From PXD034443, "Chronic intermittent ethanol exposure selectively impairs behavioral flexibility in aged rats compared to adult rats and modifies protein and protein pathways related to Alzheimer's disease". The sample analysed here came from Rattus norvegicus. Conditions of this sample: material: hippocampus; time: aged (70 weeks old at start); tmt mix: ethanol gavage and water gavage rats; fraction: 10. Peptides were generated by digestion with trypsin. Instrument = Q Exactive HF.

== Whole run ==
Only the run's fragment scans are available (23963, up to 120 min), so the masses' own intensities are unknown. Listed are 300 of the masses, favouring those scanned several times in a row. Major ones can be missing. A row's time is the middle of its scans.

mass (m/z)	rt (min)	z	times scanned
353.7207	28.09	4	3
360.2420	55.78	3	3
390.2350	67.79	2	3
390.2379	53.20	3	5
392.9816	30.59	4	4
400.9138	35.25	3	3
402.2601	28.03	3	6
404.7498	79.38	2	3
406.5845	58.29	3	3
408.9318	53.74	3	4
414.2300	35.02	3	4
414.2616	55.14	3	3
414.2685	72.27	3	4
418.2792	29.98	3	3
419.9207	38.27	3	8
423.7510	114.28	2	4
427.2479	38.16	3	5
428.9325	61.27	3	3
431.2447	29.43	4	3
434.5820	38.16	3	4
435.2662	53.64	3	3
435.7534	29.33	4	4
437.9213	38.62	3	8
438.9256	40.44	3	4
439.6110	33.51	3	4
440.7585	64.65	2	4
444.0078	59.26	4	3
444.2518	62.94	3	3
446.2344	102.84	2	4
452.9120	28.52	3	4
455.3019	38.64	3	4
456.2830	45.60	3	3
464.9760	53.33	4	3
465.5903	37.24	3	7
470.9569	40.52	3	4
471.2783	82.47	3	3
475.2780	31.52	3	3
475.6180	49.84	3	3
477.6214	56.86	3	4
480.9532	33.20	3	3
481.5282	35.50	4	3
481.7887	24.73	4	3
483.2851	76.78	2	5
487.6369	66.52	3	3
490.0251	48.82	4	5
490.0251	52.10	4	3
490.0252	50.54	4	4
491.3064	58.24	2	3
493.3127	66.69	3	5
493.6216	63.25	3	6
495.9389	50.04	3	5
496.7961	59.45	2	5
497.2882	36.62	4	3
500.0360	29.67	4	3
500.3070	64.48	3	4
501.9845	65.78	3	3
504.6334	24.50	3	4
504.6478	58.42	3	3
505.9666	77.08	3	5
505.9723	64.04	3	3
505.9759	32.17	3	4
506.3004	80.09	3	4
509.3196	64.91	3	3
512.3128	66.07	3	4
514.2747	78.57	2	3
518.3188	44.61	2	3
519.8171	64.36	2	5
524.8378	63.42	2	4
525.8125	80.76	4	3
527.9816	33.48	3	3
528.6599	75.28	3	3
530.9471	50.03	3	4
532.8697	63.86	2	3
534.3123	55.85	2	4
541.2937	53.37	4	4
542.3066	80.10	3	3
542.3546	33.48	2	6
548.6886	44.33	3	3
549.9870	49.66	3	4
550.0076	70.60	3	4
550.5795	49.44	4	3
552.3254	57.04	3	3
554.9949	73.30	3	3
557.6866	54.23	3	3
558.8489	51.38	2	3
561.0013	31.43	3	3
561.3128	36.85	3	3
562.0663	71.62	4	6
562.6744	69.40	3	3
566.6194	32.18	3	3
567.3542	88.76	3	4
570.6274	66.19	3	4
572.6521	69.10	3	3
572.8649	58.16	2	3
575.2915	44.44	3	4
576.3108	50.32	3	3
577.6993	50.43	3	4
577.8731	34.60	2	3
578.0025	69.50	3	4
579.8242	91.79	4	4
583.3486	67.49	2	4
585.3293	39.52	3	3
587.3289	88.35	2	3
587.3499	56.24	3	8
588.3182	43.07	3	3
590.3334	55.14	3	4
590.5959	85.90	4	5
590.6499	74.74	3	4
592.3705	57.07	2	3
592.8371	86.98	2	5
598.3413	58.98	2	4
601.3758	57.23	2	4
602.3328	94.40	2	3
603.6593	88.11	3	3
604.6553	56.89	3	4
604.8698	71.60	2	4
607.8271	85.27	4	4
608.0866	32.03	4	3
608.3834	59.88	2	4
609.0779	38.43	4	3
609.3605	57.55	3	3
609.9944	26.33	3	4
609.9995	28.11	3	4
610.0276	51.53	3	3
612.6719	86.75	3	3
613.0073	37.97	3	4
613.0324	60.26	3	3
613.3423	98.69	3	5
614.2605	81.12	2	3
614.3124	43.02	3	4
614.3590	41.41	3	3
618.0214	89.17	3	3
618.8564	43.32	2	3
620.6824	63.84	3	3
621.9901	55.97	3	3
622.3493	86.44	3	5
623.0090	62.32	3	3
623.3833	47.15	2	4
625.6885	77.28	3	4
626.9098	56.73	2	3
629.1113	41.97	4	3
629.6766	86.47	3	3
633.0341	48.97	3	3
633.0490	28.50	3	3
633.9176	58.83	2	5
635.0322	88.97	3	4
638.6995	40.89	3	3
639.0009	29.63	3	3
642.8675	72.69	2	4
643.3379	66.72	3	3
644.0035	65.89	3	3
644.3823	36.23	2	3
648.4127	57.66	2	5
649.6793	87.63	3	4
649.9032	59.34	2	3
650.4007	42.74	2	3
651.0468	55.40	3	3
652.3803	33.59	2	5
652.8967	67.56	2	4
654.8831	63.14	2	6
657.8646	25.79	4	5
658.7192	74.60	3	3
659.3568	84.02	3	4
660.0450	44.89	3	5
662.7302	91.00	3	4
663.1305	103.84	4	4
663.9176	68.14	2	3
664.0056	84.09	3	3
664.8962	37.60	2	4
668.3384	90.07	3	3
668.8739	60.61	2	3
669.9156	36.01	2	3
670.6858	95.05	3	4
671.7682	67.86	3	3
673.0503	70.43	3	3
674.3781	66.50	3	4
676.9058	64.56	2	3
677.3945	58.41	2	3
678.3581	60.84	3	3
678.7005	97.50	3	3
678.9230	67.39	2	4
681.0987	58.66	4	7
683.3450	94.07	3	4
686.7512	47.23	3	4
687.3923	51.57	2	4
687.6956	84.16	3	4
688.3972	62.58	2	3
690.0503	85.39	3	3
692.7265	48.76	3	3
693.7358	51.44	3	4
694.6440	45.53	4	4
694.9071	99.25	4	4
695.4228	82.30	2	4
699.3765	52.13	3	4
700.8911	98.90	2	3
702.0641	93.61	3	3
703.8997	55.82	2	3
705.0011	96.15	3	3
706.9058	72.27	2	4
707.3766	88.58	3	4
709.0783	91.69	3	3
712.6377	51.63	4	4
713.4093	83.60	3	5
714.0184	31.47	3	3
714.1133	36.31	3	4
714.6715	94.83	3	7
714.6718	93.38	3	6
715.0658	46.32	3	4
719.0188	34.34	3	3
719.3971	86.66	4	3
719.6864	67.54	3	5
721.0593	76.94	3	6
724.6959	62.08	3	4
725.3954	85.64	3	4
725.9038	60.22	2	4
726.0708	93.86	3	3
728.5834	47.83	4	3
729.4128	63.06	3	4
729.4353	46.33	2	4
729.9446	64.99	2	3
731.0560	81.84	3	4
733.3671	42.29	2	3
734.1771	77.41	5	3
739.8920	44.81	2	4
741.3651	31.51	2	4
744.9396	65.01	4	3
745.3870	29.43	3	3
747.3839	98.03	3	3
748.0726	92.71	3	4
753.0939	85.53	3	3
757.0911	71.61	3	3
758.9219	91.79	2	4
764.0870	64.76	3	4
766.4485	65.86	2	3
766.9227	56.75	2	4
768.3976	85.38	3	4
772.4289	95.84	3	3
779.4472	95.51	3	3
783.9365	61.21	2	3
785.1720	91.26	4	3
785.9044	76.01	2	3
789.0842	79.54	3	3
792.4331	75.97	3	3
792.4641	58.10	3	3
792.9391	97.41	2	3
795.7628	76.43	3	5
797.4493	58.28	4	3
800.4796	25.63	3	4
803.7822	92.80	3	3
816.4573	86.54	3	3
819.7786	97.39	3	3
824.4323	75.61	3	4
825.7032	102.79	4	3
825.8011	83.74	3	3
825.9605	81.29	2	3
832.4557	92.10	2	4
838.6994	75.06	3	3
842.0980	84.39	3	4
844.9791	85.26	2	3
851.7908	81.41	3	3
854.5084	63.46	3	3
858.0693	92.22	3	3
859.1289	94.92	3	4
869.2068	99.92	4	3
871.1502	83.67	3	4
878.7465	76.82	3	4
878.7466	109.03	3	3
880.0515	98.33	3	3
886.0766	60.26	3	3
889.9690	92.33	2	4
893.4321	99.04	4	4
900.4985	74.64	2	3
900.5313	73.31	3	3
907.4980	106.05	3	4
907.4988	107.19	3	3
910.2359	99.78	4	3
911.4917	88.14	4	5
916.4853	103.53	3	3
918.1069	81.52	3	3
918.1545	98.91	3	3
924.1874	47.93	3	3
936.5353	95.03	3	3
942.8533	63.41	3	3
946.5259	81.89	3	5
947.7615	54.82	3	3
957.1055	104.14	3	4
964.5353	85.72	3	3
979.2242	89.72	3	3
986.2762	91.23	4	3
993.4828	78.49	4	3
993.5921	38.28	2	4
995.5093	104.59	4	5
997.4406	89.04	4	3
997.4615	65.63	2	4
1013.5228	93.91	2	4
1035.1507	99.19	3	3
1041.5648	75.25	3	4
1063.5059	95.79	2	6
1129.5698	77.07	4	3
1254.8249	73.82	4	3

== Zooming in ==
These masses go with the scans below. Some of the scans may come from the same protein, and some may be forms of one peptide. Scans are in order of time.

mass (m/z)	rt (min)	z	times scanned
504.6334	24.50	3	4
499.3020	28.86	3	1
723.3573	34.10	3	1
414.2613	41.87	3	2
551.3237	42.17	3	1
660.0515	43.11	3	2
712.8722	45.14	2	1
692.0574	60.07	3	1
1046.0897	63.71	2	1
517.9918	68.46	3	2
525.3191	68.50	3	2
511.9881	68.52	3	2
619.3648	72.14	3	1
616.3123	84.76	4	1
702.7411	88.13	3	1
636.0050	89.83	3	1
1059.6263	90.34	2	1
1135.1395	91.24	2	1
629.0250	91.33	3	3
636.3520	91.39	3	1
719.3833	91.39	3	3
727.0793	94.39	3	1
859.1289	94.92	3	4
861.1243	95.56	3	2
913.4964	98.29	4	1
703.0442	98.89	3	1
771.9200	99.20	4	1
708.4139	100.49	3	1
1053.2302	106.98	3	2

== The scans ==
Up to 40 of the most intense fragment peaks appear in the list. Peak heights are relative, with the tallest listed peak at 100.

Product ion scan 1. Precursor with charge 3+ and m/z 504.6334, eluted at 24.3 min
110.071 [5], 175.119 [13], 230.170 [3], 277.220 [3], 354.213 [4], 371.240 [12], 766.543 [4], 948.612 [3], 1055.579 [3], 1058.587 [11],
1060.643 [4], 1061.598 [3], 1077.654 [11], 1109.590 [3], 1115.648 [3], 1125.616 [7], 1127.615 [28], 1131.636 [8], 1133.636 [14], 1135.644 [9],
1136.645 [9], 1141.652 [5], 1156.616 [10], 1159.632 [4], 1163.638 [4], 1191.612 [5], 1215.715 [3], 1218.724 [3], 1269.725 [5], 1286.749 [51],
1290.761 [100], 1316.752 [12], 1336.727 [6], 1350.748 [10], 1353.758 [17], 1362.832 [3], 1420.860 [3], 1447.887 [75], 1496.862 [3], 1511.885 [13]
Fragment matches: 175.119 is y(1), 371.240 is y(3), 1060.643 is y(6), 1141.652 is b(4), 354.213 is y(3)-17, 948.612 is b(3)-64, 1077.654 is b(4)-64, 1511.885 is precursor
What it could be:
* [TMTpro]-M[Oxidation]K[TMTpro]QEPVR, 90%
Source protein: Rho-related GTP-binding protein RhoB (Rhob, P62747)

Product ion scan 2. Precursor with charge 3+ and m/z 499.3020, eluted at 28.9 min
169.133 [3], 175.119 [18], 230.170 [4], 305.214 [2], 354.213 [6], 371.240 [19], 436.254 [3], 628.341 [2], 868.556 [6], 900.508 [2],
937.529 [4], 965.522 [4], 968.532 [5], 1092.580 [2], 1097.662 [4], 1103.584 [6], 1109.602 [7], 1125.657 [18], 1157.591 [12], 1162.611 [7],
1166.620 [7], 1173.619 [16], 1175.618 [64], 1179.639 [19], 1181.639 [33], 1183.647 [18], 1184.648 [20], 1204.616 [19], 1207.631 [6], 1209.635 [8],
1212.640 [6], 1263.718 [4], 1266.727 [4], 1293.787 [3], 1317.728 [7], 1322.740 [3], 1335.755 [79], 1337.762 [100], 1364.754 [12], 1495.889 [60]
Against scan 1, this peptide measures about 15.99 Da lighter. The peaks in common include scan 1's y(1) and y(3). Moved by the same mass: scan 1's b(4) to 1125.657.
Fragment matches: 175.119 is y(1), 371.240 is y(3), 628.341 is y(5), 436.254 is b(1), 868.556 is b(2), 1125.657 is b(4), 354.213 is y(3)-17, 1097.662 is a(4), 1495.889 is precursor, 305.214 is whole tag
What it could be:
* [TMTpro]-MK[TMTpro]QEPVR, 90%
Source protein: Rho-related GTP-binding protein RhoB (Rhob, P62747)

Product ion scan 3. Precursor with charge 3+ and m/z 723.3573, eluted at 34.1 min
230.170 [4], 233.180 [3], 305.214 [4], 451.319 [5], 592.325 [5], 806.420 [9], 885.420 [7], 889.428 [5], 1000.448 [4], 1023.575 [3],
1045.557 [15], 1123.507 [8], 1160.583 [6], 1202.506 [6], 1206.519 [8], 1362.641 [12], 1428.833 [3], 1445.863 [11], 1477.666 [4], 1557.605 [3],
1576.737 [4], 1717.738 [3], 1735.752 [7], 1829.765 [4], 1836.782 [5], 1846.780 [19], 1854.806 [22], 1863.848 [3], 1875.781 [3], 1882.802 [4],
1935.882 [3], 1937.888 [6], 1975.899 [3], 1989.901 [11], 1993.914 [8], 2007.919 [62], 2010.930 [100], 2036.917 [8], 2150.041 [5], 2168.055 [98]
Fragment matches: none
What it could be: unknown

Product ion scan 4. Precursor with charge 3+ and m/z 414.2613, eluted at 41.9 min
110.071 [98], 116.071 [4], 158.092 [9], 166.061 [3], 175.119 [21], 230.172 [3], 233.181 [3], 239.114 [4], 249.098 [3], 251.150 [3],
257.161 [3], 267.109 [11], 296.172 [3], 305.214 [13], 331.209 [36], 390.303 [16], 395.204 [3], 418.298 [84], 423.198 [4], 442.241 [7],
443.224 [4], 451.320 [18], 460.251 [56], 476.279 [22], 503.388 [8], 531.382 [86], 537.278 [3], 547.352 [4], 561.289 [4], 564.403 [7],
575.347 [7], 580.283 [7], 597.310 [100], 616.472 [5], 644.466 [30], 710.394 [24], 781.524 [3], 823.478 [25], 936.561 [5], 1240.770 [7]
Fragment matches: 175.119 is y(1), 331.209 is y(3), 460.251 is y(4), 597.310 is y(5), 710.394 is y(6), 823.478 is y(7), 418.298 is b(1), 531.382 is b(2), 644.466 is b(3), 781.524 is b(4), 158.092 is y(1)-17, 257.161 is y(2)-17, 442.241 is y(4)-18, 443.224 is y(4)-17, 580.283 is y(5)-17, 390.303 is a(1), 503.388 is a(2), 616.472 is a(3), 1240.770 is precursor, 239.114 is int(HE-28), 249.098 is int(HE-18), 251.150 is int(IH), 267.109 is int(HE), 423.198 is int(HEGV), 110.071 is imm(H), 305.214 is whole tag
What it could be:
* [TMTpro]-LLIHEGVR, 99%
Source protein: Phospholysine phosphohistidine inorganic pyrophosphate phosphatase (Lhpp, Q5I0D5)

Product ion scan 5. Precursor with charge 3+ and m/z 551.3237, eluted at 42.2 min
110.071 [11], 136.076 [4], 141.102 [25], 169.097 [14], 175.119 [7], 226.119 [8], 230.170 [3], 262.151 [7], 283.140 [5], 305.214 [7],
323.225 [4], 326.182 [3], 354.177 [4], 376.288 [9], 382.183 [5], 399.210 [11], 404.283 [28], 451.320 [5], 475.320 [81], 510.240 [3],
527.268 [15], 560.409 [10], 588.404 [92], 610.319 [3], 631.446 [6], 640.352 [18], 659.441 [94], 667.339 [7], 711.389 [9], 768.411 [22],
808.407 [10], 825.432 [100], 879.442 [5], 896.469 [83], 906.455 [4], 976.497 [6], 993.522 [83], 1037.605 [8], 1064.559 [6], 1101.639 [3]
Fragment matches: 175.119 is y(1), 262.151 is y(2), 399.210 is y(3), 527.268 is y(4), 640.352 is y(5), 711.389 is y(6), 768.411 is y(7), 825.432 is y(8), 896.469 is y(9), 993.522 is y(10), 1064.559 is y(11), 404.283 is b(1), 475.320 is b(2), 588.404 is b(3), 659.441 is b(4), 382.183 is y(3)-17, 510.240 is y(4)-17, 808.407 is y(8)-17, 879.442 is y(9)-17, 976.497 is y(10)-17, 376.288 is a(1), 560.409 is a(3), 631.446 is a(4), 141.102 is int(AP-28), 169.097 is int(AP), 226.119 is int(PAG), 283.140 is int(PAGG), 354.177 is int(PAGGA), 110.071 is imm(H), 305.214 is whole tag
What it could be:
* [TMTpro]-VALAPAGGALQHSR, 99%
Source protein: Insulin receptor substrate 2 (Irs2, F1MAL5)

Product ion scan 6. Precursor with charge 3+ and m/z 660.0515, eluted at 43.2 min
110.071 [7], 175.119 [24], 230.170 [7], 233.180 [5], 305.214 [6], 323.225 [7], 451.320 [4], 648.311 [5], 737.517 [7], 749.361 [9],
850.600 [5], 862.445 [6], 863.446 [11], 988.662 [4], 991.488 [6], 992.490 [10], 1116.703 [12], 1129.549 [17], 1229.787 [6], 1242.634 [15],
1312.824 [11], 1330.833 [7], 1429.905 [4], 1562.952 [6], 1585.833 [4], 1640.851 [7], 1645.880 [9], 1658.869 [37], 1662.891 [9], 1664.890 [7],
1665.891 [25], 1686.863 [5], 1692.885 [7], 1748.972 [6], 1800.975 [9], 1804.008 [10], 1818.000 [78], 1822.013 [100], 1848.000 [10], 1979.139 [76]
Fragment matches: 175.119 is y(1), 648.311 is y(5), 749.361 is y(6), 862.445 is y(7), 991.488 is y(8), 737.517 is b(1), 850.600 is b(2), 1116.703 is b(4), 1229.787 is b(5), 1330.833 is b(6), 1429.905 is b(7), 1312.824 is b(6)-18, 110.071 is imm(H), 305.214 is whole tag
What it could be:
* [TMTpro]-K[TMTpro]LHELTVMQDR, 99%
Source protein: Kinesin-1 heavy chain (Kif5b, Q2PQA9)

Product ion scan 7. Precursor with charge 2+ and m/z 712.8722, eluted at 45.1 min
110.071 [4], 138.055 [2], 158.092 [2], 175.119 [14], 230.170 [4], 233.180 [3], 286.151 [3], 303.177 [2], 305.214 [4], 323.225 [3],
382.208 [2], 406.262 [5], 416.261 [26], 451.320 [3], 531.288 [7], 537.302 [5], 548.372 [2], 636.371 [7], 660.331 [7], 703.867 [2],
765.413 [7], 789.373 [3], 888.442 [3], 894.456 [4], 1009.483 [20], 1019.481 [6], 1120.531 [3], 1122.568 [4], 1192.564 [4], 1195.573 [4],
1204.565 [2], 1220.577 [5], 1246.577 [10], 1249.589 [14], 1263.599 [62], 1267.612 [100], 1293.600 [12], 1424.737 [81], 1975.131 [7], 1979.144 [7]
Fragment matches: 175.119 is y(1), 303.177 is y(2), 416.261 is y(3), 531.288 is y(4), 660.331 is y(5), 789.373 is y(6), 888.442 is y(7), 1019.481 is y(8), 406.262 is b(1), 537.302 is b(2), 636.371 is b(3), 765.413 is b(4), 894.456 is b(5), 1009.483 is b(6), 1122.568 is b(7), 158.092 is y(1)-17, 286.151 is y(2)-17, 703.867 is precursor-18^2+, 1424.737 is precursor, 305.214 is whole tag
What it could be:
* [TMTpro]-TMVEEDLQR, 99%
Source protein: Golgin A3 (Golga3, D3ZLD5)

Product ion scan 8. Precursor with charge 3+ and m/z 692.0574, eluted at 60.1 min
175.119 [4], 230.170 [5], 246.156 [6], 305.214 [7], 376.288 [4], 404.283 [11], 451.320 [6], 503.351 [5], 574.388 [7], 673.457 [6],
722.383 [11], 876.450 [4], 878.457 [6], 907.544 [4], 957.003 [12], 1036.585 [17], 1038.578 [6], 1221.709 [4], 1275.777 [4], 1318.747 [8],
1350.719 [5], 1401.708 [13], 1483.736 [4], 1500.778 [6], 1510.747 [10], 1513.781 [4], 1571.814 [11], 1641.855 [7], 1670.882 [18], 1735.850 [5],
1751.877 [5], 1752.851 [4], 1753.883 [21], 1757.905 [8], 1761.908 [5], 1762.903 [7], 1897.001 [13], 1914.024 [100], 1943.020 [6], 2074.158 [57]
Fragment matches: 451.320 is y(1), 907.544 is y(4), 1036.585 is y(5), 1401.708 is y(8), 1500.778 is y(9), 1571.814 is y(10), 1670.882 is y(11), 404.283 is b(1), 503.351 is b(2), 574.388 is b(3), 673.457 is b(4), 1038.578 is b(7), 376.288 is a(1), 2074.158 is precursor, 305.214 is whole tag
What it could be:
* [TMTpro]-VVAVSYDEWNRK[TMTpro], 99%
Source protein: Glycogen debranching enzyme (Agl, A6HVA9)

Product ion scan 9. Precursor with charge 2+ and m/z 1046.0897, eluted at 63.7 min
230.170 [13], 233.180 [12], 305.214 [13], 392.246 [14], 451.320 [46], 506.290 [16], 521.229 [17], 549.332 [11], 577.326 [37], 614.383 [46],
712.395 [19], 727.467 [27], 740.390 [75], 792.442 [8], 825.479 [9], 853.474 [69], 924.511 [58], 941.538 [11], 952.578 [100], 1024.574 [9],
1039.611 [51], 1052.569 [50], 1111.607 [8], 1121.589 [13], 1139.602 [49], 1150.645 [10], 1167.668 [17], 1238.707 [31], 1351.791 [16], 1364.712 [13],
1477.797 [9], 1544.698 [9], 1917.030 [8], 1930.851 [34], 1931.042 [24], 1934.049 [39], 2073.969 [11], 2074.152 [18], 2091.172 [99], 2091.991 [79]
Fragment matches: 451.320 is y(1), 614.383 is y(2), 727.467 is y(3), 952.578 is y(5), 1039.611 is y(6), 1167.668 is y(7), 1238.707 is y(8), 1351.791 is y(9), 392.246 is b(1), 506.290 is b(2), 577.326 is b(3), 740.390 is b(4), 853.474 is b(5), 924.511 is b(6), 1052.569 is b(7), 1139.602 is b(8), 1364.712 is b(10), 1477.797 is b(11), 1150.645 is y(7)-17, 1121.589 is b(8)-18, 549.332 is a(3), 712.395 is a(4), 825.479 is a(5), 1024.574 is a(7), 1111.607 is a(8), 2091.172 is precursor, 305.214 is whole tag
What it could be:
* [TMTpro]-SNAYLAQSPQLYK[TMTpro], 99%
Source protein: Aspartate--tRNA ligase, cytoplasmic (Dars1, P15178)

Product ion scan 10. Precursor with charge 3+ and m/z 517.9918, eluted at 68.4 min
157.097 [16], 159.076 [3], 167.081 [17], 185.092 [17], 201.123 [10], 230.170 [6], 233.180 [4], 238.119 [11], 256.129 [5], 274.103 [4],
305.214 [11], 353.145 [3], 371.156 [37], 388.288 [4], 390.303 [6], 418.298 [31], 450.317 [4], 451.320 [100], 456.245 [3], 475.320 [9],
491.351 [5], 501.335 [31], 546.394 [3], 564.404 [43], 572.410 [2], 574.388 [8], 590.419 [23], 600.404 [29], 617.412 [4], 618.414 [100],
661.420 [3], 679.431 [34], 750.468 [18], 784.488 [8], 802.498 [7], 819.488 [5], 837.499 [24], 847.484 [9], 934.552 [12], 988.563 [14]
Fragment matches: 451.320 is y(1), 564.404 is y(2), 679.431 is y(3), 750.468 is y(4), 837.499 is y(5), 934.552 is y(6), 418.298 is b(1), 618.414 is b(3), 802.498 is b(5), 988.563 is b(7), 546.394 is y(2)-18, 661.420 is y(3)-18, 819.488 is y(5)-18, 501.335 is b(2)-18, 600.404 is b(3)-18, 784.488 is b(5)-18, 390.303 is a(1), 491.351 is a(2), 590.419 is a(3), 157.097 is int(PS-28), 159.076 is int(SA), 167.081 is int(PS-18), 185.092 is int(PS), 201.123 is int(TV), 238.119 is int(PSA-18), 256.129 is int(PSA), 274.103 is int(SAD), 371.156 is int(PSAD), 305.214 is whole tag
What it could be:
* [TMTpro]-LTVPSADLK[TMTpro], 99%
Source protein: Sodium- and chloride-dependent GABA transporter 3 (Slc6a11, P31647)

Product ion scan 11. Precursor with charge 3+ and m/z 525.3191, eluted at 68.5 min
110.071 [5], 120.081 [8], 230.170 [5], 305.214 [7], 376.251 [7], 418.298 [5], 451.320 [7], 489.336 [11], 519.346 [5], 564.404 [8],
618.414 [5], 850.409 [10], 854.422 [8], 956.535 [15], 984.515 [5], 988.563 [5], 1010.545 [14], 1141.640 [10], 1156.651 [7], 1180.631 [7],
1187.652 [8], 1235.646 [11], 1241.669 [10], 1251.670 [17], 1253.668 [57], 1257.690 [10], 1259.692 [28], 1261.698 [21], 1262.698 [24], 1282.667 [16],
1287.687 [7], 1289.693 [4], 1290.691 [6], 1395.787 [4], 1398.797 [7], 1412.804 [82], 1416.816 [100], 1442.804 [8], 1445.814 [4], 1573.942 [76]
Fragment matches: 451.320 is y(1), 564.404 is y(2), 956.535 is y(6), 1156.651 is y(8), 418.298 is b(1), 519.346 is b(2), 618.414 is b(3), 1010.545 is b(7), 1573.942 is precursor, 305.214 is whole tag
What it could be:
* [TMTpro]-LTVPSADLK[TMTpro] + a sodium ion in place of a proton (+21.982 Da) (site open), 40%
Source protein: Sodium- and chloride-dependent GABA transporter 3 (Slc6a11, P31647), if the peptide is right

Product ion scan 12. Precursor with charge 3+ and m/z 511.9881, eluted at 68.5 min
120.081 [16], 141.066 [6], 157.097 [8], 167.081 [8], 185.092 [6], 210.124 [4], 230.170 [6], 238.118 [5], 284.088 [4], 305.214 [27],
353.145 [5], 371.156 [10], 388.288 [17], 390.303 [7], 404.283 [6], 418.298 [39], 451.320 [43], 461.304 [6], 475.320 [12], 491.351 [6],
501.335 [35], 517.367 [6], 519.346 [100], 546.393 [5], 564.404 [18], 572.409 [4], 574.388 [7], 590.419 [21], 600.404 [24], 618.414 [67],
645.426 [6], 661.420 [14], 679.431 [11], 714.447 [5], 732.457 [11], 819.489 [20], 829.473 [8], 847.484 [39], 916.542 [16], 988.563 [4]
Against scan 10, this peptide measures about 18.01 Da lighter. The peaks in common include scan 10's b(1), b(3), y(1) and y(2). Moved by the same mass: that scan's y(3) to 661.420, y(4) to 732.457, y(5) to 819.489, y(6) to 916.542.
Fragment matches: 451.320 is y(1), 564.404 is y(2), 661.420 is y(3), 732.457 is y(4), 819.489 is y(5), 916.542 is y(6), 418.298 is b(1), 519.346 is b(2), 618.414 is b(3), 546.393 is y(2)-18, 714.447 is y(4)-18, 501.335 is b(2)-18, 600.404 is b(3)-18, 390.303 is a(1), 491.351 is a(2), 590.419 is a(3), 157.097 is int(PS-28), 167.081 is int(PS-18), 185.092 is int(PS), 353.145 is int(PSAD[Dehydrated]), 305.214 is whole tag
What it could be:
* [TMTpro]-LTVPSAD[Dehydrated]LK[TMTpro], 75%
* [TMTpro]-LTVPS[Dehydrated]ADLK[TMTpro], 10%
These differ only in where the modification sits.
Source protein: Sodium- and chloride-dependent GABA transporter 3 (Slc6a11, P31647)

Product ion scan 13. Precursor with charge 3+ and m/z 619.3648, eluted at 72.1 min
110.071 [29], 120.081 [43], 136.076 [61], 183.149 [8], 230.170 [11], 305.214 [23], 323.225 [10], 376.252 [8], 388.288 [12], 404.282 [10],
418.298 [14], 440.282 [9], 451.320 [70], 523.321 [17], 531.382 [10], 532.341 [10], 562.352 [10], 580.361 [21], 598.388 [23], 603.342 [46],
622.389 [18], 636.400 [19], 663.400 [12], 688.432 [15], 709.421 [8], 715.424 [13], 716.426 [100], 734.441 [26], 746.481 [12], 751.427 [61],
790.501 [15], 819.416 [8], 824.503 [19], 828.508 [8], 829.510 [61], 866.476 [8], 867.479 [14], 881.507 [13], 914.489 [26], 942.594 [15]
Fragment matches: 451.320 is y(1), 636.400 is y(3), 751.427 is y(4), 914.489 is y(5), 603.342 is b(4), 716.426 is b(5), 829.510 is b(6), 942.594 is b(7), 562.352 is y(2)-17, 688.432 is a(5), 136.076 is imm(Y), 305.214 is whole tag
What it could be:
* [TMTpro]-GPSGLLLYN[Deamidated]GQK[TMTpro], 98%
Source protein: Agrin (Agrn, P25304)

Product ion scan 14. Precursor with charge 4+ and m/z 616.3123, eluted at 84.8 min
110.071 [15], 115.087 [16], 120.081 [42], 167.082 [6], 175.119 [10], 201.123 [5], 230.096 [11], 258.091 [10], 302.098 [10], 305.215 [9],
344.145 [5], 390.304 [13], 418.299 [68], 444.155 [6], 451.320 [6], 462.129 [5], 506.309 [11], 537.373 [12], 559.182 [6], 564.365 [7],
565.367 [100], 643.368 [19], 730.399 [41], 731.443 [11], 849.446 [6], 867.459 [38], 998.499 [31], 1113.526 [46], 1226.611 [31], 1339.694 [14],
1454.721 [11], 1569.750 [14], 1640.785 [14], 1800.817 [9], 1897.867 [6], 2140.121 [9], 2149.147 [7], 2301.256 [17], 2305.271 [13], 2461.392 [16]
Fragment matches: 175.119 is y(1), 506.309 is y(4), 643.368 is y(5), 730.399 is y(6), 867.459 is y(7), 998.499 is y(8), 1113.526 is y(9), 1226.611 is y(10), 1339.694 is y(11), 1454.721 is y(12), 1569.750 is y(13), 1640.785 is y(14), 1800.817 is y(15), 1897.867 is y(16), 418.299 is b(1), 565.367 is b(2), 849.446 is y(7)-18, 390.304 is a(1), 537.373 is a(2), 230.096 is int(PC[Carbamidomethyl]-28), 258.091 is int(PC[Carbamidomethyl]), 302.098 is int(ADD), 344.145 is int(DDL), 444.155 is int(PC[Carbamidomethyl]AD), 462.129 is int(C[Carbamidomethyl]ADD), 559.182 is int(PC[Carbamidomethyl]ADD), 110.071 is imm(H), 120.081 is imm(F), 305.215 is whole tag
What it could be:
* [TMTpro]-LFPC[Carbamidomethyl]ADDLLDMHSHFLAR, 99%
Source protein: Rho/Rac guanine nucleotide exchange factor 18 (Arhgef18, A0A8I5ZLL3)

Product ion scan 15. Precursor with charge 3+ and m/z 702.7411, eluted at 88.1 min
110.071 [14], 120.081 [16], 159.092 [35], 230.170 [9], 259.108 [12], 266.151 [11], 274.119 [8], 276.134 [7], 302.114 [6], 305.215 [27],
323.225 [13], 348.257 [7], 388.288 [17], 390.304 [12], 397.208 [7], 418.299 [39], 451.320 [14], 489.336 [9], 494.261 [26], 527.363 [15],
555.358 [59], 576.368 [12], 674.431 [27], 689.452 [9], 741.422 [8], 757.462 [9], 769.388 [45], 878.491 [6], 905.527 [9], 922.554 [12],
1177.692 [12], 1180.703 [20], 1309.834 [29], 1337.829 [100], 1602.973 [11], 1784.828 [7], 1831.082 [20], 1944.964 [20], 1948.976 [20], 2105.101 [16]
Fragment matches: 276.134 is y(2), 769.388 is y(7), 418.299 is b(1), 489.336 is b(2), 576.368 is b(3), 689.452 is b(4), 905.527 is b(6), 1337.829 is b(7), 1602.973 is b(10), 1831.082 is b(12), 757.462 is b(9)-18^2+, 390.304 is a(1), 1309.834 is a(7), 266.151 is int(PPA), 274.119 is int(DW-28), 302.114 is int(DW), 397.208 is int(PAID), 494.261 is int(PPAID), 159.092 is imm(W), 305.215 is whole tag
What it could be:
* [TMTpro]-LASLSEK[TMTpro]PPAIDWA, 99%
Source protein: ATP synthase peripheral stalk subunit d, mitochondrial (Atp5pd, P31399)

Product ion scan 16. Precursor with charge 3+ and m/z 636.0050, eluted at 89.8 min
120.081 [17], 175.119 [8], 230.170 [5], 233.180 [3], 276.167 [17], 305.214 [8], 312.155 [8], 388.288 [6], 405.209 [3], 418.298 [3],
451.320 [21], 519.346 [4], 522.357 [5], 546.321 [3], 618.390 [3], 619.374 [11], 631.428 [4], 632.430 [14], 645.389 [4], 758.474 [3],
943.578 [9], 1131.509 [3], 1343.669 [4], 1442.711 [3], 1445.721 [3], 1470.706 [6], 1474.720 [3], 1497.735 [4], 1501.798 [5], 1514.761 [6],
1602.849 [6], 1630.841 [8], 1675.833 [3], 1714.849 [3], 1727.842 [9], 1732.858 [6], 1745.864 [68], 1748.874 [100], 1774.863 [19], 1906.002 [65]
Fragment matches: 175.119 is y(1), 276.167 is y(2), 405.209 is y(3), 1514.761 is y(13), 546.321 is b(3), 645.389 is b(4), 758.474 is b(5), 1501.798 is b(11), 1630.841 is b(12), 1131.509 is y(9)-17, 1343.669 is y(11)-17, 1497.735 is y(13)-17, 1714.849 is b(13)-17, 1602.849 is a(12), 1906.002 is precursor, 120.081 is imm(F), 305.214 is whole tag
What it could be:
* [TMTpro]-SPGVLFLQFGEETR with a sodium ion in place of a proton (+21.982 Da); the site is not settled, 90%
Source protein: SRC kinase signaling inhibitor 1 (Srcin1, Q9QXY2)

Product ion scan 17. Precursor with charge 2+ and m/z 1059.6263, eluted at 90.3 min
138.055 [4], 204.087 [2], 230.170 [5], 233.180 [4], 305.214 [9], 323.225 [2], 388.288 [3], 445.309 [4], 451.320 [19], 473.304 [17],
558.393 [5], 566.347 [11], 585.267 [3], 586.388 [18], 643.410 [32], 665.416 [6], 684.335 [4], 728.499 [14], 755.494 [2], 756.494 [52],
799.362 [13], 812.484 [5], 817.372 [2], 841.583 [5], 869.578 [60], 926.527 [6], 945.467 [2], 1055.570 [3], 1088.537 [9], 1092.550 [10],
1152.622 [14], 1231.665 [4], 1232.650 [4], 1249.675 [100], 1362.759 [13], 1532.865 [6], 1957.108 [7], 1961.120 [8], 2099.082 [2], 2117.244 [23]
Fragment matches: 451.320 is y(1), 566.347 is y(2), 665.416 is y(3), 812.484 is y(4), 926.527 is y(5), 1055.570 is y(6), 1152.622 is y(7), 1249.675 is y(8), 1362.759 is y(9), 1532.865 is y(11), 473.304 is b(2), 586.388 is b(3), 643.410 is b(4), 756.494 is b(5), 869.578 is b(6), 1231.665 is y(8)-18, 1232.650 is y(8)-17, 445.309 is a(2), 558.393 is a(3), 728.499 is a(5), 841.583 is a(6), 585.267 is int(PPENF), 684.335 is int(PPENFV), 305.214 is whole tag
What it could be:
* [TMTpro]-PALGILPPENFVDK[TMTpro], 99%
Source protein: 4-aminobutyrate aminotransferase, mitochondrial (Abat, P50554)

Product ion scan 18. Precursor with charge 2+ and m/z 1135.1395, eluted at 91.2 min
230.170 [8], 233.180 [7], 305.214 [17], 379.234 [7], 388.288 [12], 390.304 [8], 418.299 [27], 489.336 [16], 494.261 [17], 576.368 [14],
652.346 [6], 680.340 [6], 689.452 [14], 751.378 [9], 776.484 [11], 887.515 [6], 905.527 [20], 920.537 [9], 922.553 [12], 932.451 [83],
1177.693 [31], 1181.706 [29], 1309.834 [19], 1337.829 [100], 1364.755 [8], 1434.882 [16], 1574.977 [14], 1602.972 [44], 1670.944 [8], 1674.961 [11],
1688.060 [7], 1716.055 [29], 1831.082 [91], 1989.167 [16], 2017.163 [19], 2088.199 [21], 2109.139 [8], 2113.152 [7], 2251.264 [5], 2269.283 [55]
Compared with scan 15, this peptide measures about 163.06 Da heavier. Shared peaks include that scan's b(1), b(2), b(3), b(4), b(6), b(7), b(10) and b(12). Shifted by that mass: scan 15's y(7) to 932.451 (y(8) here).
Fragment matches: 932.451 is y(8), 1364.755 is y(9), 418.299 is b(1), 489.336 is b(2), 576.368 is b(3), 689.452 is b(4), 776.484 is b(5), 905.527 is b(6), 1337.829 is b(7), 1434.882 is b(8), 1602.972 is b(10), 1716.055 is b(11), 1831.082 is b(12), 2017.163 is b(13), 2088.199 is b(14), 887.515 is b(6)-18, 390.304 is a(1), 1309.834 is a(7), 1574.977 is a(10), 1688.060 is a(11), 1989.167 is a(13), 2269.283 is precursor, 379.234 is int(PPAI), 494.261 is int(PPAID), 680.340 is int(PPAIDW), 305.214 is whole tag
What it could be:
* [TMTpro]-LASLSEK[TMTpro]PPAIDWAY, 99%
Source protein: ATP synthase peripheral stalk subunit d, mitochondrial (Atp5pd, P31399)

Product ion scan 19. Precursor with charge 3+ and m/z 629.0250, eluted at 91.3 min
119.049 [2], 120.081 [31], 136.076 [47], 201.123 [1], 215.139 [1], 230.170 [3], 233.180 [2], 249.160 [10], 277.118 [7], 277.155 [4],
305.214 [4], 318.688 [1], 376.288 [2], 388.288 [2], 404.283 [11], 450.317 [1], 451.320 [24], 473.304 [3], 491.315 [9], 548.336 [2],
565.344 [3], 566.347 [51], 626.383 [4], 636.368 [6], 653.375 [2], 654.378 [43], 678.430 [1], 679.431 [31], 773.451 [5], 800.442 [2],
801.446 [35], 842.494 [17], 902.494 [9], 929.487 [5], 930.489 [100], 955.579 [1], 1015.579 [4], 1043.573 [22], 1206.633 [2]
Fragment matches: 451.320 is y(1), 566.347 is y(2), 679.431 is y(3), 842.494 is y(4), 955.579 is y(5), 404.283 is b(1), 491.315 is b(2), 654.378 is b(3), 801.446 is b(4), 930.489 is b(5), 1043.573 is b(6), 1206.633 is b(7), 548.336 is y(2)-18, 473.304 is b(2)-18, 636.368 is b(3)-18, 376.288 is a(1), 626.383 is a(3), 773.451 is a(4), 902.494 is a(5), 1015.579 is a(6), 249.160 is int(IY-28), 277.118 is int(FE), 277.155 is int(IY), 120.081 is imm(F), 136.076 is imm(Y), 305.214 is whole tag
What it could be:
* [TMTpro]-VSYFEIYLDK[TMTpro], 99%
Source protein: Kinesin-1 heavy chain (Kif5b, Q2PQA9) (or a close relative)

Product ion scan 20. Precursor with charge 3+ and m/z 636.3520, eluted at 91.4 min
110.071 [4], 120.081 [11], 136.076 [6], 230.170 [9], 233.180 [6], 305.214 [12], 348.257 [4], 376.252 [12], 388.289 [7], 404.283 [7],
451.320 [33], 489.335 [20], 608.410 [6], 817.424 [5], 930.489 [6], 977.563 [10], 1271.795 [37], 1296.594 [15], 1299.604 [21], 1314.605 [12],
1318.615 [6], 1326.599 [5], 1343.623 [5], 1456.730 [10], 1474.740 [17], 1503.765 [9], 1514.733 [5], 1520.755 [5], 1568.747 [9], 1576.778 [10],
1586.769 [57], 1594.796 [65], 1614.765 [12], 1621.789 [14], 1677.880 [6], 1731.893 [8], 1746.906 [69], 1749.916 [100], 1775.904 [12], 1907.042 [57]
Fragment matches: none
What it could be: unknown

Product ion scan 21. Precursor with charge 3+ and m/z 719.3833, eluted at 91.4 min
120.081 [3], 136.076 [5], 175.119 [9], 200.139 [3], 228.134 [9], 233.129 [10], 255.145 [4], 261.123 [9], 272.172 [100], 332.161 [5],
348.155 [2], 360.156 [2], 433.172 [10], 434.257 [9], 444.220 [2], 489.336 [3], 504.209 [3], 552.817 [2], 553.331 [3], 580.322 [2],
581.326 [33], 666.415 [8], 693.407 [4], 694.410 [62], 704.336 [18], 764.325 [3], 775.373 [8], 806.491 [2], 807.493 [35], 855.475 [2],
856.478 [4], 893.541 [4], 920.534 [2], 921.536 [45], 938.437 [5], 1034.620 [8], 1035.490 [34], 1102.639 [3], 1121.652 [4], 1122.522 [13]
Fragment matches: 175.119 is y(1), 272.172 is y(2), 444.220 is y(4), 704.336 is y(6), 775.373 is y(7), 938.437 is y(8), 1035.490 is y(9), 1122.522 is y(10), 434.257 is b(1), 581.326 is b(2), 694.410 is b(3), 807.493 is b(4), 921.536 is b(5), 1034.620 is b(6), 1121.652 is b(7), 255.145 is y(2)-17, 553.331 is a(2), 666.415 is a(3), 893.541 is a(5), 200.139 is int(LN-28), 228.134 is int(LN), 233.129 is int(PY-28), 261.123 is int(PY), 332.161 is int(PYA), 348.155 is int(SPY), 433.172 is int(PYGD), 120.081 is imm(F), 136.076 is imm(Y)
What it could be:
* [TMTpro]-EFILNISPYAPYGDPR, 99%
Source protein: Isoform 2 of Synaptotagmin-7 (Syt7, Q62747-2) (or a close relative)

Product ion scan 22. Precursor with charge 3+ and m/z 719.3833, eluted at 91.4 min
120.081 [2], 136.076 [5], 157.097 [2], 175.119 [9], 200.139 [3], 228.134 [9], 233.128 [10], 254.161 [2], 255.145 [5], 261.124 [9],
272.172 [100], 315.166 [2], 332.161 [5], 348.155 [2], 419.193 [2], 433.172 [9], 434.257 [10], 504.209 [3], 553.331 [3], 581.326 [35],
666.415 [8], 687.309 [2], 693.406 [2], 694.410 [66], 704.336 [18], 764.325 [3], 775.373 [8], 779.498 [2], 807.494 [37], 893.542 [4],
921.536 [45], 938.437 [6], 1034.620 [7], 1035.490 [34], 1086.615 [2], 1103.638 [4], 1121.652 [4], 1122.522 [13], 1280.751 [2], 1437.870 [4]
Same precursor as scan 21 and at about the same time. Recurring here: scan 21's b(7), y(1), y(2), y(6), y(7), y(8), y(9) and y(10).
Fragment matches: 175.119 is y(1), 272.172 is y(2), 704.336 is y(6), 775.373 is y(7), 938.437 is y(8), 1035.490 is y(9), 1122.522 is y(10), 434.257 is b(1), 581.326 is b(2), 694.410 is b(3), 807.494 is b(4), 921.536 is b(5), 1034.620 is b(6), 1121.652 is b(7), 254.161 is y(2)-18, 255.145 is y(2)-17, 687.309 is y(6)-17, 1103.638 is b(7)-18, 553.331 is a(2), 666.415 is a(3), 779.498 is a(4), 893.542 is a(5), 200.139 is int(LN-28), 228.134 is int(LN), 233.128 is int(PY-28), 261.124 is int(PY), 315.166 is int(NIS), 332.161 is int(PYA), 348.155 is int(SPY), 419.193 is int(SPYA), 433.172 is int(PYGD), 120.081 is imm(F), 136.076 is imm(Y)
What it could be:
* [TMTpro]-EFILNISPYAPYGDPR, 99%
Source protein: Isoform 2 of Synaptotagmin-7 (Syt7, Q62747-2) (or a close relative)

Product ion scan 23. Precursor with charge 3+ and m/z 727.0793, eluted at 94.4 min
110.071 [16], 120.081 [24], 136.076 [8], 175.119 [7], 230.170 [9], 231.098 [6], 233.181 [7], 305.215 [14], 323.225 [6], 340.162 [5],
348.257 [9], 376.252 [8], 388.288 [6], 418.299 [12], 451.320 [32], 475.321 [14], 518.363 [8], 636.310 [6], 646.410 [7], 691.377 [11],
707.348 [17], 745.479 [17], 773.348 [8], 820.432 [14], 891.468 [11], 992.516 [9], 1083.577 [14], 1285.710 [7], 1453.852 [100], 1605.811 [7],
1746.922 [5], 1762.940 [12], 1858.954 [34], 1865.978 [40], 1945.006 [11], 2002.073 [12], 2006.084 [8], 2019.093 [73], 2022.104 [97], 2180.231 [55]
Fragment matches: 451.320 is y(1), 1285.710 is y(8), 418.299 is b(1), 120.081 is imm(F), 305.215 is whole tag
What it could be:
* [TMTpro]-ISFLENNLEQLTK[TMTpro], carrying a sodium ion in place of a proton (+21.982 Da) at an undetermined site, 25%
* [TMTpro]-LGVAGLREAC[Carbamidomethyl]ARFLEGR, 20%
The evidence is split between these peptides.
Source protein: Kinesin-1 heavy chain (Kif5b, Q2PQA9) (or a close relative), if the peptide is right

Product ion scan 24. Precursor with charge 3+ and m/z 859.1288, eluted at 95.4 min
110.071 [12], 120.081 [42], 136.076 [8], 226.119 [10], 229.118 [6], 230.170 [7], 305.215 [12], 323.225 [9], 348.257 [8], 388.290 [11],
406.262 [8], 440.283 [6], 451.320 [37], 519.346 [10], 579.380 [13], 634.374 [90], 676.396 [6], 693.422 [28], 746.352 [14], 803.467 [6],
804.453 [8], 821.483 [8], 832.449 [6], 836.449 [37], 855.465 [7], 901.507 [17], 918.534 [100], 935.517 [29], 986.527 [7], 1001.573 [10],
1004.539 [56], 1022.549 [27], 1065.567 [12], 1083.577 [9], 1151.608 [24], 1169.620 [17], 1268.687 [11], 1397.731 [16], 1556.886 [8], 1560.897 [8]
Fragment matches: 451.320 is y(1), 579.380 is y(2), 693.422 is y(3), 821.483 is y(4), 918.534 is y(5), 1065.567 is y(6), 406.262 is b(1), 519.346 is b(2), 634.374 is b(3), 836.449 is b(4), 935.517 is b(5), 1022.549 is b(6), 1169.620 is b(7), 1268.687 is b(8), 1397.731 is b(9), 676.396 is y(3)-17, 803.467 is y(4)-18, 804.453 is y(4)-17, 901.507 is y(5)-17, 1001.573 is y(6)-64, 1004.539 is b(6)-18, 1151.608 is b(7)-18, 226.119 is int(PQ), 229.118 is int(ID), 120.081 is imm(F), 305.215 is whole tag
What it could be:
* [TMTpro]-TIDW[Oxidation]VSFVEIM[Oxidation]PQNQK[TMTpro], 90%
Source protein: ATP synthase peripheral stalk subunit d, mitochondrial (Atp5pd, P31399)

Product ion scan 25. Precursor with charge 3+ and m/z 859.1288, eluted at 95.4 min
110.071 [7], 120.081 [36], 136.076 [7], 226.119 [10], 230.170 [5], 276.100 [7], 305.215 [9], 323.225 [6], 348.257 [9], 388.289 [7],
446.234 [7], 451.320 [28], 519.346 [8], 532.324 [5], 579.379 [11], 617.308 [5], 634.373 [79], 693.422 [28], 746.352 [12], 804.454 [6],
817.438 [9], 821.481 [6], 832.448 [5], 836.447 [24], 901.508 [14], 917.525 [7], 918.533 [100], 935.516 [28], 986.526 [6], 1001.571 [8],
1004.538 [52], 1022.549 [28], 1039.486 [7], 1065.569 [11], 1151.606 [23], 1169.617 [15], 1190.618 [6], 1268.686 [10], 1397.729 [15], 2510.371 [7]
The same precursor as scan 24 and at about the same time. The peaks in common include that scan's b(8), b(9), y(1), y(2), y(3), y(4), y(5) and y(6).
Fragment matches: 451.320 is y(1), 579.379 is y(2), 693.422 is y(3), 821.481 is y(4), 918.533 is y(5), 1065.569 is y(6), 519.346 is b(2), 634.373 is b(3), 836.447 is b(4), 935.516 is b(5), 1022.549 is b(6), 1169.617 is b(7), 1268.686 is b(8), 1397.729 is b(9), 804.454 is y(4)-17, 901.508 is y(5)-17, 1001.571 is y(6)-64, 1004.538 is b(6)-18, 1151.606 is b(7)-18, 226.119 is int(PQ), 120.081 is imm(F), 305.215 is whole tag
What it could be:
* [TMTpro]-TIDW[Oxidation]VSFVEIM[Oxidation]PQNQK[TMTpro], 90%
Source protein: ATP synthase peripheral stalk subunit d, mitochondrial (Atp5pd, P31399)

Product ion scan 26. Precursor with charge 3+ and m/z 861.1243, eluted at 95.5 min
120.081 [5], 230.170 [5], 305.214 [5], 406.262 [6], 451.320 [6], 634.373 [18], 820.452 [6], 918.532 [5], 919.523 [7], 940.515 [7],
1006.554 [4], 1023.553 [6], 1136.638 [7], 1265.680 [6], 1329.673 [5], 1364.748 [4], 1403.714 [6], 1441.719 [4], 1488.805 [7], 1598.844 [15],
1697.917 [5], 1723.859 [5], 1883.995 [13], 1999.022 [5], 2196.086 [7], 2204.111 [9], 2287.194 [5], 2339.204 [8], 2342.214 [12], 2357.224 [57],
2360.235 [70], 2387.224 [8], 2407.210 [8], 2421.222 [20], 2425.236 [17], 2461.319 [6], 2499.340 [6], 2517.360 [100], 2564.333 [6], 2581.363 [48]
Fragment matches: 451.320 is y(1), 918.532 is y(5), 1329.673 is y(8), 406.262 is b(1), 634.373 is b(3), 820.452 is b(4), 919.523 is b(5), 1006.554 is b(6), 1403.714 is b(9), 1265.680 is y(8)-64, 1364.748 is y(9)-64, 1598.844 is y(11)-64, 1697.917 is y(12)-64, 1883.995 is y(13)-64, 1999.022 is y(14)-64, 2581.363 is precursor, 120.081 is imm(F), 305.214 is whole tag
What it could be:
* [TMTpro]-TIDWVSFVEIM[Oxidation]PQNQK[TMTpro] plus a sodium ion in place of a proton (+21.982 Da), site not determined, 40%
Source protein: ATP synthase peripheral stalk subunit d, mitochondrial (Atp5pd, P31399), if the peptide is right

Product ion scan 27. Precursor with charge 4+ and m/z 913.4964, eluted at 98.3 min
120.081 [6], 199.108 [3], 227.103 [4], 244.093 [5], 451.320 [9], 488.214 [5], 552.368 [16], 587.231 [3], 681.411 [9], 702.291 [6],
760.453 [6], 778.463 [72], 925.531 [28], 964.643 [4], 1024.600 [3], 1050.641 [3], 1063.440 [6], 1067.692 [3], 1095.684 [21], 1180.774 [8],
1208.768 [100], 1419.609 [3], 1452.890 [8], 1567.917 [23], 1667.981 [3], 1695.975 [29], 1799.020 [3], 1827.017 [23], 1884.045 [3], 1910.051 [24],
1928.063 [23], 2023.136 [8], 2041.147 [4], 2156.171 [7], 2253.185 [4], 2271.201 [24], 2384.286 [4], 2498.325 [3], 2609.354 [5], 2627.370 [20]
Fragment matches: 451.320 is y(1), 552.368 is y(2), 681.411 is y(3), 778.463 is y(4), 925.531 is y(5), 1024.600 is y(6), 964.643 is b(3), 1095.684 is b(4), 1208.768 is b(5), 1452.890 is b(7), 1567.917 is b(8), 1695.975 is b(9), 1827.017 is b(10), 1928.063 is b(11), 2041.147 is b(12), 2156.171 is b(13), 2271.201 is b(14), 2384.286 is b(15), 2498.325 is b(16), 2627.370 is b(17), 760.453 is y(4)-18, 1910.051 is b(11)-18, 2023.136 is b(12)-18, 2253.185 is b(14)-18, 2609.354 is b(17)-18, 1067.692 is a(4), 1180.774 is a(5), 1667.981 is a(9), 1799.020 is a(10), 199.108 is int(PE-28), 227.103 is int(PE), 244.093 is int(DQ), 488.214 is int(PFDQ), 120.081 is imm(F)
What it could be:
* [TMTpro]-IK[TMTpro]NMIPFDQMTIDDLNEVFPETK[TMTpro], 99%
Source protein: ATP synthase peripheral stalk subunit d, mitochondrial (Atp5pd, P31399)

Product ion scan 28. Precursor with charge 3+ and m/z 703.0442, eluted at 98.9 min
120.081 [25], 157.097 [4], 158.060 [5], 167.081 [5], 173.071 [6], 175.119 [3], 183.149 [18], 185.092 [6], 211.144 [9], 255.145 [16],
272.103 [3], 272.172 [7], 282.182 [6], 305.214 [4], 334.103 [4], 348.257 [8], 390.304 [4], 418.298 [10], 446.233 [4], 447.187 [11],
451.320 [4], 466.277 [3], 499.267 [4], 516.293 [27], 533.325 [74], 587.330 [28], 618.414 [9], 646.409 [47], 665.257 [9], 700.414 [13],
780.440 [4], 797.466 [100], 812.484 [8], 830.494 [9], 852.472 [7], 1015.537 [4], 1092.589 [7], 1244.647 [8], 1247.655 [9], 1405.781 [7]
Fragment matches: 175.119 is y(1), 272.172 is y(2), 516.293 is y(4), 587.330 is y(5), 700.414 is y(6), 797.466 is y(7), 1015.537 is y(8), 418.298 is b(1), 533.325 is b(2), 646.409 is b(3), 830.494 is b(5), 1092.589 is b(7), 255.145 is y(2)-17, 499.267 is y(4)-17, 780.440 is y(7)-17, 812.484 is b(5)-18, 390.304 is a(1), 618.414 is a(3), 157.097 is int(PS-28), 167.081 is int(PS-18), 183.149 is int(IP-28), 185.092 is int(PS), 211.144 is int(IP), 282.182 is int(PIA), 334.103 is int(DW[Dioxidation]), 447.187 is int(PSFD), 665.257 is int(PSFDW[Dioxidation]), 120.081 is imm(F), 305.214 is whole tag
What it could be:
* [TMTpro]-IDIPSFDW[Dioxidation]PIAPFPR, 90%
Source protein: 4-aminobutyrate aminotransferase, mitochondrial (Abat, P50554)

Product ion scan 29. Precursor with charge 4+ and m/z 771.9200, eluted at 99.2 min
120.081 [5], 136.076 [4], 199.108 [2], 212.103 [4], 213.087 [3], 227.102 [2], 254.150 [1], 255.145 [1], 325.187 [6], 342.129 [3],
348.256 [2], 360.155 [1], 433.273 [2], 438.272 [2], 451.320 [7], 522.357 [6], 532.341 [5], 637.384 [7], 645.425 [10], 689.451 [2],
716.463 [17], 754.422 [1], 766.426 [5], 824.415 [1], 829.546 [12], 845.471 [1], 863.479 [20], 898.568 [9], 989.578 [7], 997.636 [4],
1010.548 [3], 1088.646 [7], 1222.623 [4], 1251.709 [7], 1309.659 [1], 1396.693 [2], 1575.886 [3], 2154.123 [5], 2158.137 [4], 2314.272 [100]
Fragment matches: 451.320 is y(1), 522.357 is y(2), 637.384 is y(3), 766.426 is y(4), 863.479 is y(5), 1010.548 is y(6), 1222.623 is y(8), 1309.659 is y(9), 1396.693 is y(10), 433.273 is b(1), 532.341 is b(2), 645.425 is b(3), 716.463 is b(4), 829.546 is b(5), 989.578 is b(6), 1088.646 is b(7), 1251.709 is b(8), 1575.886 is b(11), 845.471 is y(5)-18, 199.108 is int(PE-28), 212.103 is int(PN), 213.087 is int(PD), 227.102 is int(PE), 325.187 is int(PNL), 342.129 is int(PED), 360.155 is int(PDF), 438.272 is int(PNLL), 120.081 is imm(F), 136.076 is imm(Y)
What it could be:
* [TMTpro]-QVLALC[Carbamidomethyl]VYPNLLSSPDFPEDAK[TMTpro], 99%
Source protein: Alanine aminotransferase 1 (Gpt, P25409)

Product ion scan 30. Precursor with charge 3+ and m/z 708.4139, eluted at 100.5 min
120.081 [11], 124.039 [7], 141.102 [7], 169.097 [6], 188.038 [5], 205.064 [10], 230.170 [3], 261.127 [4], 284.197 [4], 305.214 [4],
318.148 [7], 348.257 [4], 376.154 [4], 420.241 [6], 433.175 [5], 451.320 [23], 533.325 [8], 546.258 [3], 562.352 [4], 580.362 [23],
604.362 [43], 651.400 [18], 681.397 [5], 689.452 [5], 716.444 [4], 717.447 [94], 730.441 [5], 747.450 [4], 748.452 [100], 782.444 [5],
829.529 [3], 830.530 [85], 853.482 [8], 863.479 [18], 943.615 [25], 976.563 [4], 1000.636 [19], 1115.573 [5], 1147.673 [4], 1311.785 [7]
Fragment matches: 451.320 is y(1), 580.362 is y(2), 651.400 is y(3), 748.452 is y(4), 863.479 is y(5), 976.563 is y(6), 420.241 is b(1), 533.325 is b(2), 604.362 is b(3), 717.447 is b(4), 830.530 is b(5), 943.615 is b(6), 1000.636 is b(7), 1147.673 is b(8), 562.352 is y(2)-18, 730.441 is y(4)-18, 1311.785 is b(10)-64, 689.452 is a(4), 141.102 is int(PA-28), 169.097 is int(PA), 205.064 is int(GM[Oxidation]), 261.127 is int(M[Oxidation]L), 284.197 is int(LLG), 318.148 is int(LGM[Oxidation]), 376.154 is int(M[Oxidation]LD), 433.175 is int(GM[Oxidation]LD), 305.214 is whole tag
What it could be:
* [TMTpro]-DLAILLGM[Oxidation]LDPAEK[TMTpro], 99%
Source protein: Peroxiredoxin-6 (Prdx6, O35244)

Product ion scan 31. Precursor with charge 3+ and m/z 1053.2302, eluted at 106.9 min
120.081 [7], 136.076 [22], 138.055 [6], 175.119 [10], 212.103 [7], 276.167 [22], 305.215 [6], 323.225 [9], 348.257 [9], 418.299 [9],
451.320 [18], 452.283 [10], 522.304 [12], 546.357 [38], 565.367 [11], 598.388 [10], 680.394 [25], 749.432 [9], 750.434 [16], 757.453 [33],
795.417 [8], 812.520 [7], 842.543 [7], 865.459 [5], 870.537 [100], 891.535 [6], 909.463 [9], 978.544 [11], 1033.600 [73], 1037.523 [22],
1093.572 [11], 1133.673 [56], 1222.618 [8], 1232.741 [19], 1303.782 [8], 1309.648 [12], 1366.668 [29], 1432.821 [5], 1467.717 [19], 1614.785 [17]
Fragment matches: 175.119 is y(1), 276.167 is y(2), 522.304 is y(4), 749.432 is y(6), 418.299 is b(1), 546.357 is b(2), 757.453 is b(4), 870.537 is b(5), 1033.600 is b(6), 842.543 is a(5), 212.103 is int(PN), 120.081 is imm(F), 136.076 is imm(Y), 305.215 is whole tag
What it could be:
* [TMTpro]-LQPNLYVVAELFTGSEDLDNIFVTR, 90%
Source protein: Glycogen debranching enzyme (Agl, A6HVA9)

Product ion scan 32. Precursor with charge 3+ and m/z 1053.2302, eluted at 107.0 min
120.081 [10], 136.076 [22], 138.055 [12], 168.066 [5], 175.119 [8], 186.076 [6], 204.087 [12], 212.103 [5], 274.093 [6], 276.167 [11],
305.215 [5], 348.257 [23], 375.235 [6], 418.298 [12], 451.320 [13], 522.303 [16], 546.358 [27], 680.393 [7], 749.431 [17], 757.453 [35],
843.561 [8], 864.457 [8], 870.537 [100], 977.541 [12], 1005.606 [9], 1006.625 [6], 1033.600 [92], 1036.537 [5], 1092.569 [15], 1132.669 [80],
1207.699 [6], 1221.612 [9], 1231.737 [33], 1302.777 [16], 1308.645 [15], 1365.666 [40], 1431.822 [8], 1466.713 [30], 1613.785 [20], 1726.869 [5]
Same precursor as scan 31 and at about the same time. Recurring here: scan 31's b(2), b(4), b(5), b(6), y(1), y(2), y(4) and y(6).
Fragment matches: 175.119 is y(1), 276.167 is y(2), 375.235 is y(3), 522.303 is y(4), 749.431 is y(6), 864.457 is y(7), 977.541 is y(8), 1092.569 is y(9), 1221.612 is y(10), 1308.645 is y(11), 1365.666 is y(12), 1466.713 is y(13), 1613.785 is y(14), 1726.869 is y(15), 418.298 is b(1), 546.358 is b(2), 757.453 is b(4), 870.537 is b(5), 1033.600 is b(6), 1132.669 is b(7), 1231.737 is b(8), 1302.777 is b(9), 1431.822 is b(10), 1005.606 is a(6), 212.103 is int(PN), 120.081 is imm(F), 136.076 is imm(Y), 305.215 is whole tag
What it could be:
* [TMTpro]-LQPNLYVVAELFTGSEDLDNIFVTR, 99%
Source protein: Glycogen debranching enzyme (Agl, A6HVA9)

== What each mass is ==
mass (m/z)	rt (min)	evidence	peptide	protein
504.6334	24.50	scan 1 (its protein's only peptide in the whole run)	[TMTpro]-M[Oxidation]K[TMTpro]QEPVR	Rhob (rests on one peptide)
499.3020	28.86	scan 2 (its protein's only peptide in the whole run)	[TMTpro]-MK[TMTpro]QEPVR	Rhob (rests on one peptide)
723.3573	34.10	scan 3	unknown	-
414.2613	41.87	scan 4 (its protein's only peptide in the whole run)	[TMTpro]-LLIHEGVR	Lhpp (rests on one peptide)
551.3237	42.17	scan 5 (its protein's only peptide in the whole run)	[TMTpro]-VALAPAGGALQHSR	Irs2 (rests on one peptide)
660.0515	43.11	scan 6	[TMTpro]-K[TMTpro]LHELTVMQDR	Kif5b
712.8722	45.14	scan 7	[TMTpro]-TMVEEDLQR	Golga3
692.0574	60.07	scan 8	[TMTpro]-VVAVSYDEWNRK[TMTpro]	Agl
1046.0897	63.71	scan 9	[TMTpro]-SNAYLAQSPQLYK[TMTpro]	Dars1
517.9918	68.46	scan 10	[TMTpro]-LTVPSADLK[TMTpro]	Slc6a11
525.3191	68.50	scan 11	[TMTpro]-LTVPSADLK[TMTpro] plus a sodium ion in place of a proton (+21.982 Da), site not determined (only a guess)	Slc6a11, if the peptide is right
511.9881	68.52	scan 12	[TMTpro]-LTVPSAD[Dehydrated]LK[TMTpro] (site uncertain)	Slc6a11
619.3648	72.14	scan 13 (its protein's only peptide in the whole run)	[TMTpro]-GPSGLLLYN[Deamidated]GQK[TMTpro]	Agrn (rests on one peptide)
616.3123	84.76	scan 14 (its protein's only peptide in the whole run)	[TMTpro]-LFPC[Carbamidomethyl]ADDLLDMHSHFLAR	Arhgef18 (rests on one peptide)
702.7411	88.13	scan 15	[TMTpro]-LASLSEK[TMTpro]PPAIDWA	Atp5pd
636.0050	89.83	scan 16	[TMTpro]-SPGVLFLQFGEETR and a sodium ion in place of a proton (+21.982 Da), position not fixed by the fragments	Srcin1
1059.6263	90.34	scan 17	[TMTpro]-PALGILPPENFVDK[TMTpro]	Abat
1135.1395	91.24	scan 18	[TMTpro]-LASLSEK[TMTpro]PPAIDWAY	Atp5pd
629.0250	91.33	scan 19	[TMTpro]-VSYFEIYLDK[TMTpro]	Kif5b (or a close relative)
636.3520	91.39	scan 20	unknown	-
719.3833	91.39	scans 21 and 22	[TMTpro]-EFILNISPYAPYGDPR	Syt7 (or a close relative)
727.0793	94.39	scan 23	[TMTpro]-ISFLENNLEQLTK[TMTpro] and a sodium ion in place of a proton (+21.982 Da), position not fixed by the fragments (only a guess)	Kif5b (or a close relative), if the peptide is right
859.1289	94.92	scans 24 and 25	[TMTpro]-TIDW[Oxidation]VSFVEIM[Oxidation]PQNQK[TMTpro]	Atp5pd
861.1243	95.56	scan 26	[TMTpro]-TIDWVSFVEIM[Oxidation]PQNQK[TMTpro] + a sodium ion in place of a proton (+21.982 Da) (site open) (only a guess)	Atp5pd, if the peptide is right
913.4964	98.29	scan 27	[TMTpro]-IK[TMTpro]NMIPFDQMTIDDLNEVFPETK[TMTpro]	Atp5pd
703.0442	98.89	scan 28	[TMTpro]-IDIPSFDW[Dioxidation]PIAPFPR	Abat
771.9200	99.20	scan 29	[TMTpro]-QVLALC[Carbamidomethyl]VYPNLLSSPDFPEDAK[TMTpro]	Gpt
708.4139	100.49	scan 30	[TMTpro]-DLAILLGM[Oxidation]LDPAEK[TMTpro]	Prdx6
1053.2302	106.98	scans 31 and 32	[TMTpro]-LQPNLYVVAELFTGSEDLDNIFVTR	Agl

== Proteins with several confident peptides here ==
- Scans 6 and 19: 2 peptides of Kinesin-1 heavy chain (Kif5b, Q2PQA9). These scans cover residues 132-141 and 764-774 of its 963 residues. 1 of the peptides could also come from a close relative. Scan 23 may belong here too.
- Scans 8, 31 and 32: 2 peptides of Glycogen debranching enzyme (Agl, A6HVA9). These scans cover residues 546-570 and 1319-1330 of its 1532 residues.
- Scans 15, 18, 24, 25 and 27: 4 peptides of ATP synthase peripheral stalk subunit d, mitochondrial (Atp5pd, P31399). These scans cover residues 10-25, 42-56 and 122-144 of its 161 residues. Scan 26 may belong here too.
- Scans 17 and 28: 2 peptides of 4-aminobutyrate aminotransferase, mitochondrial (Abat, P50554). These scans cover residues 129-142 and 236-250 of its 500 residues.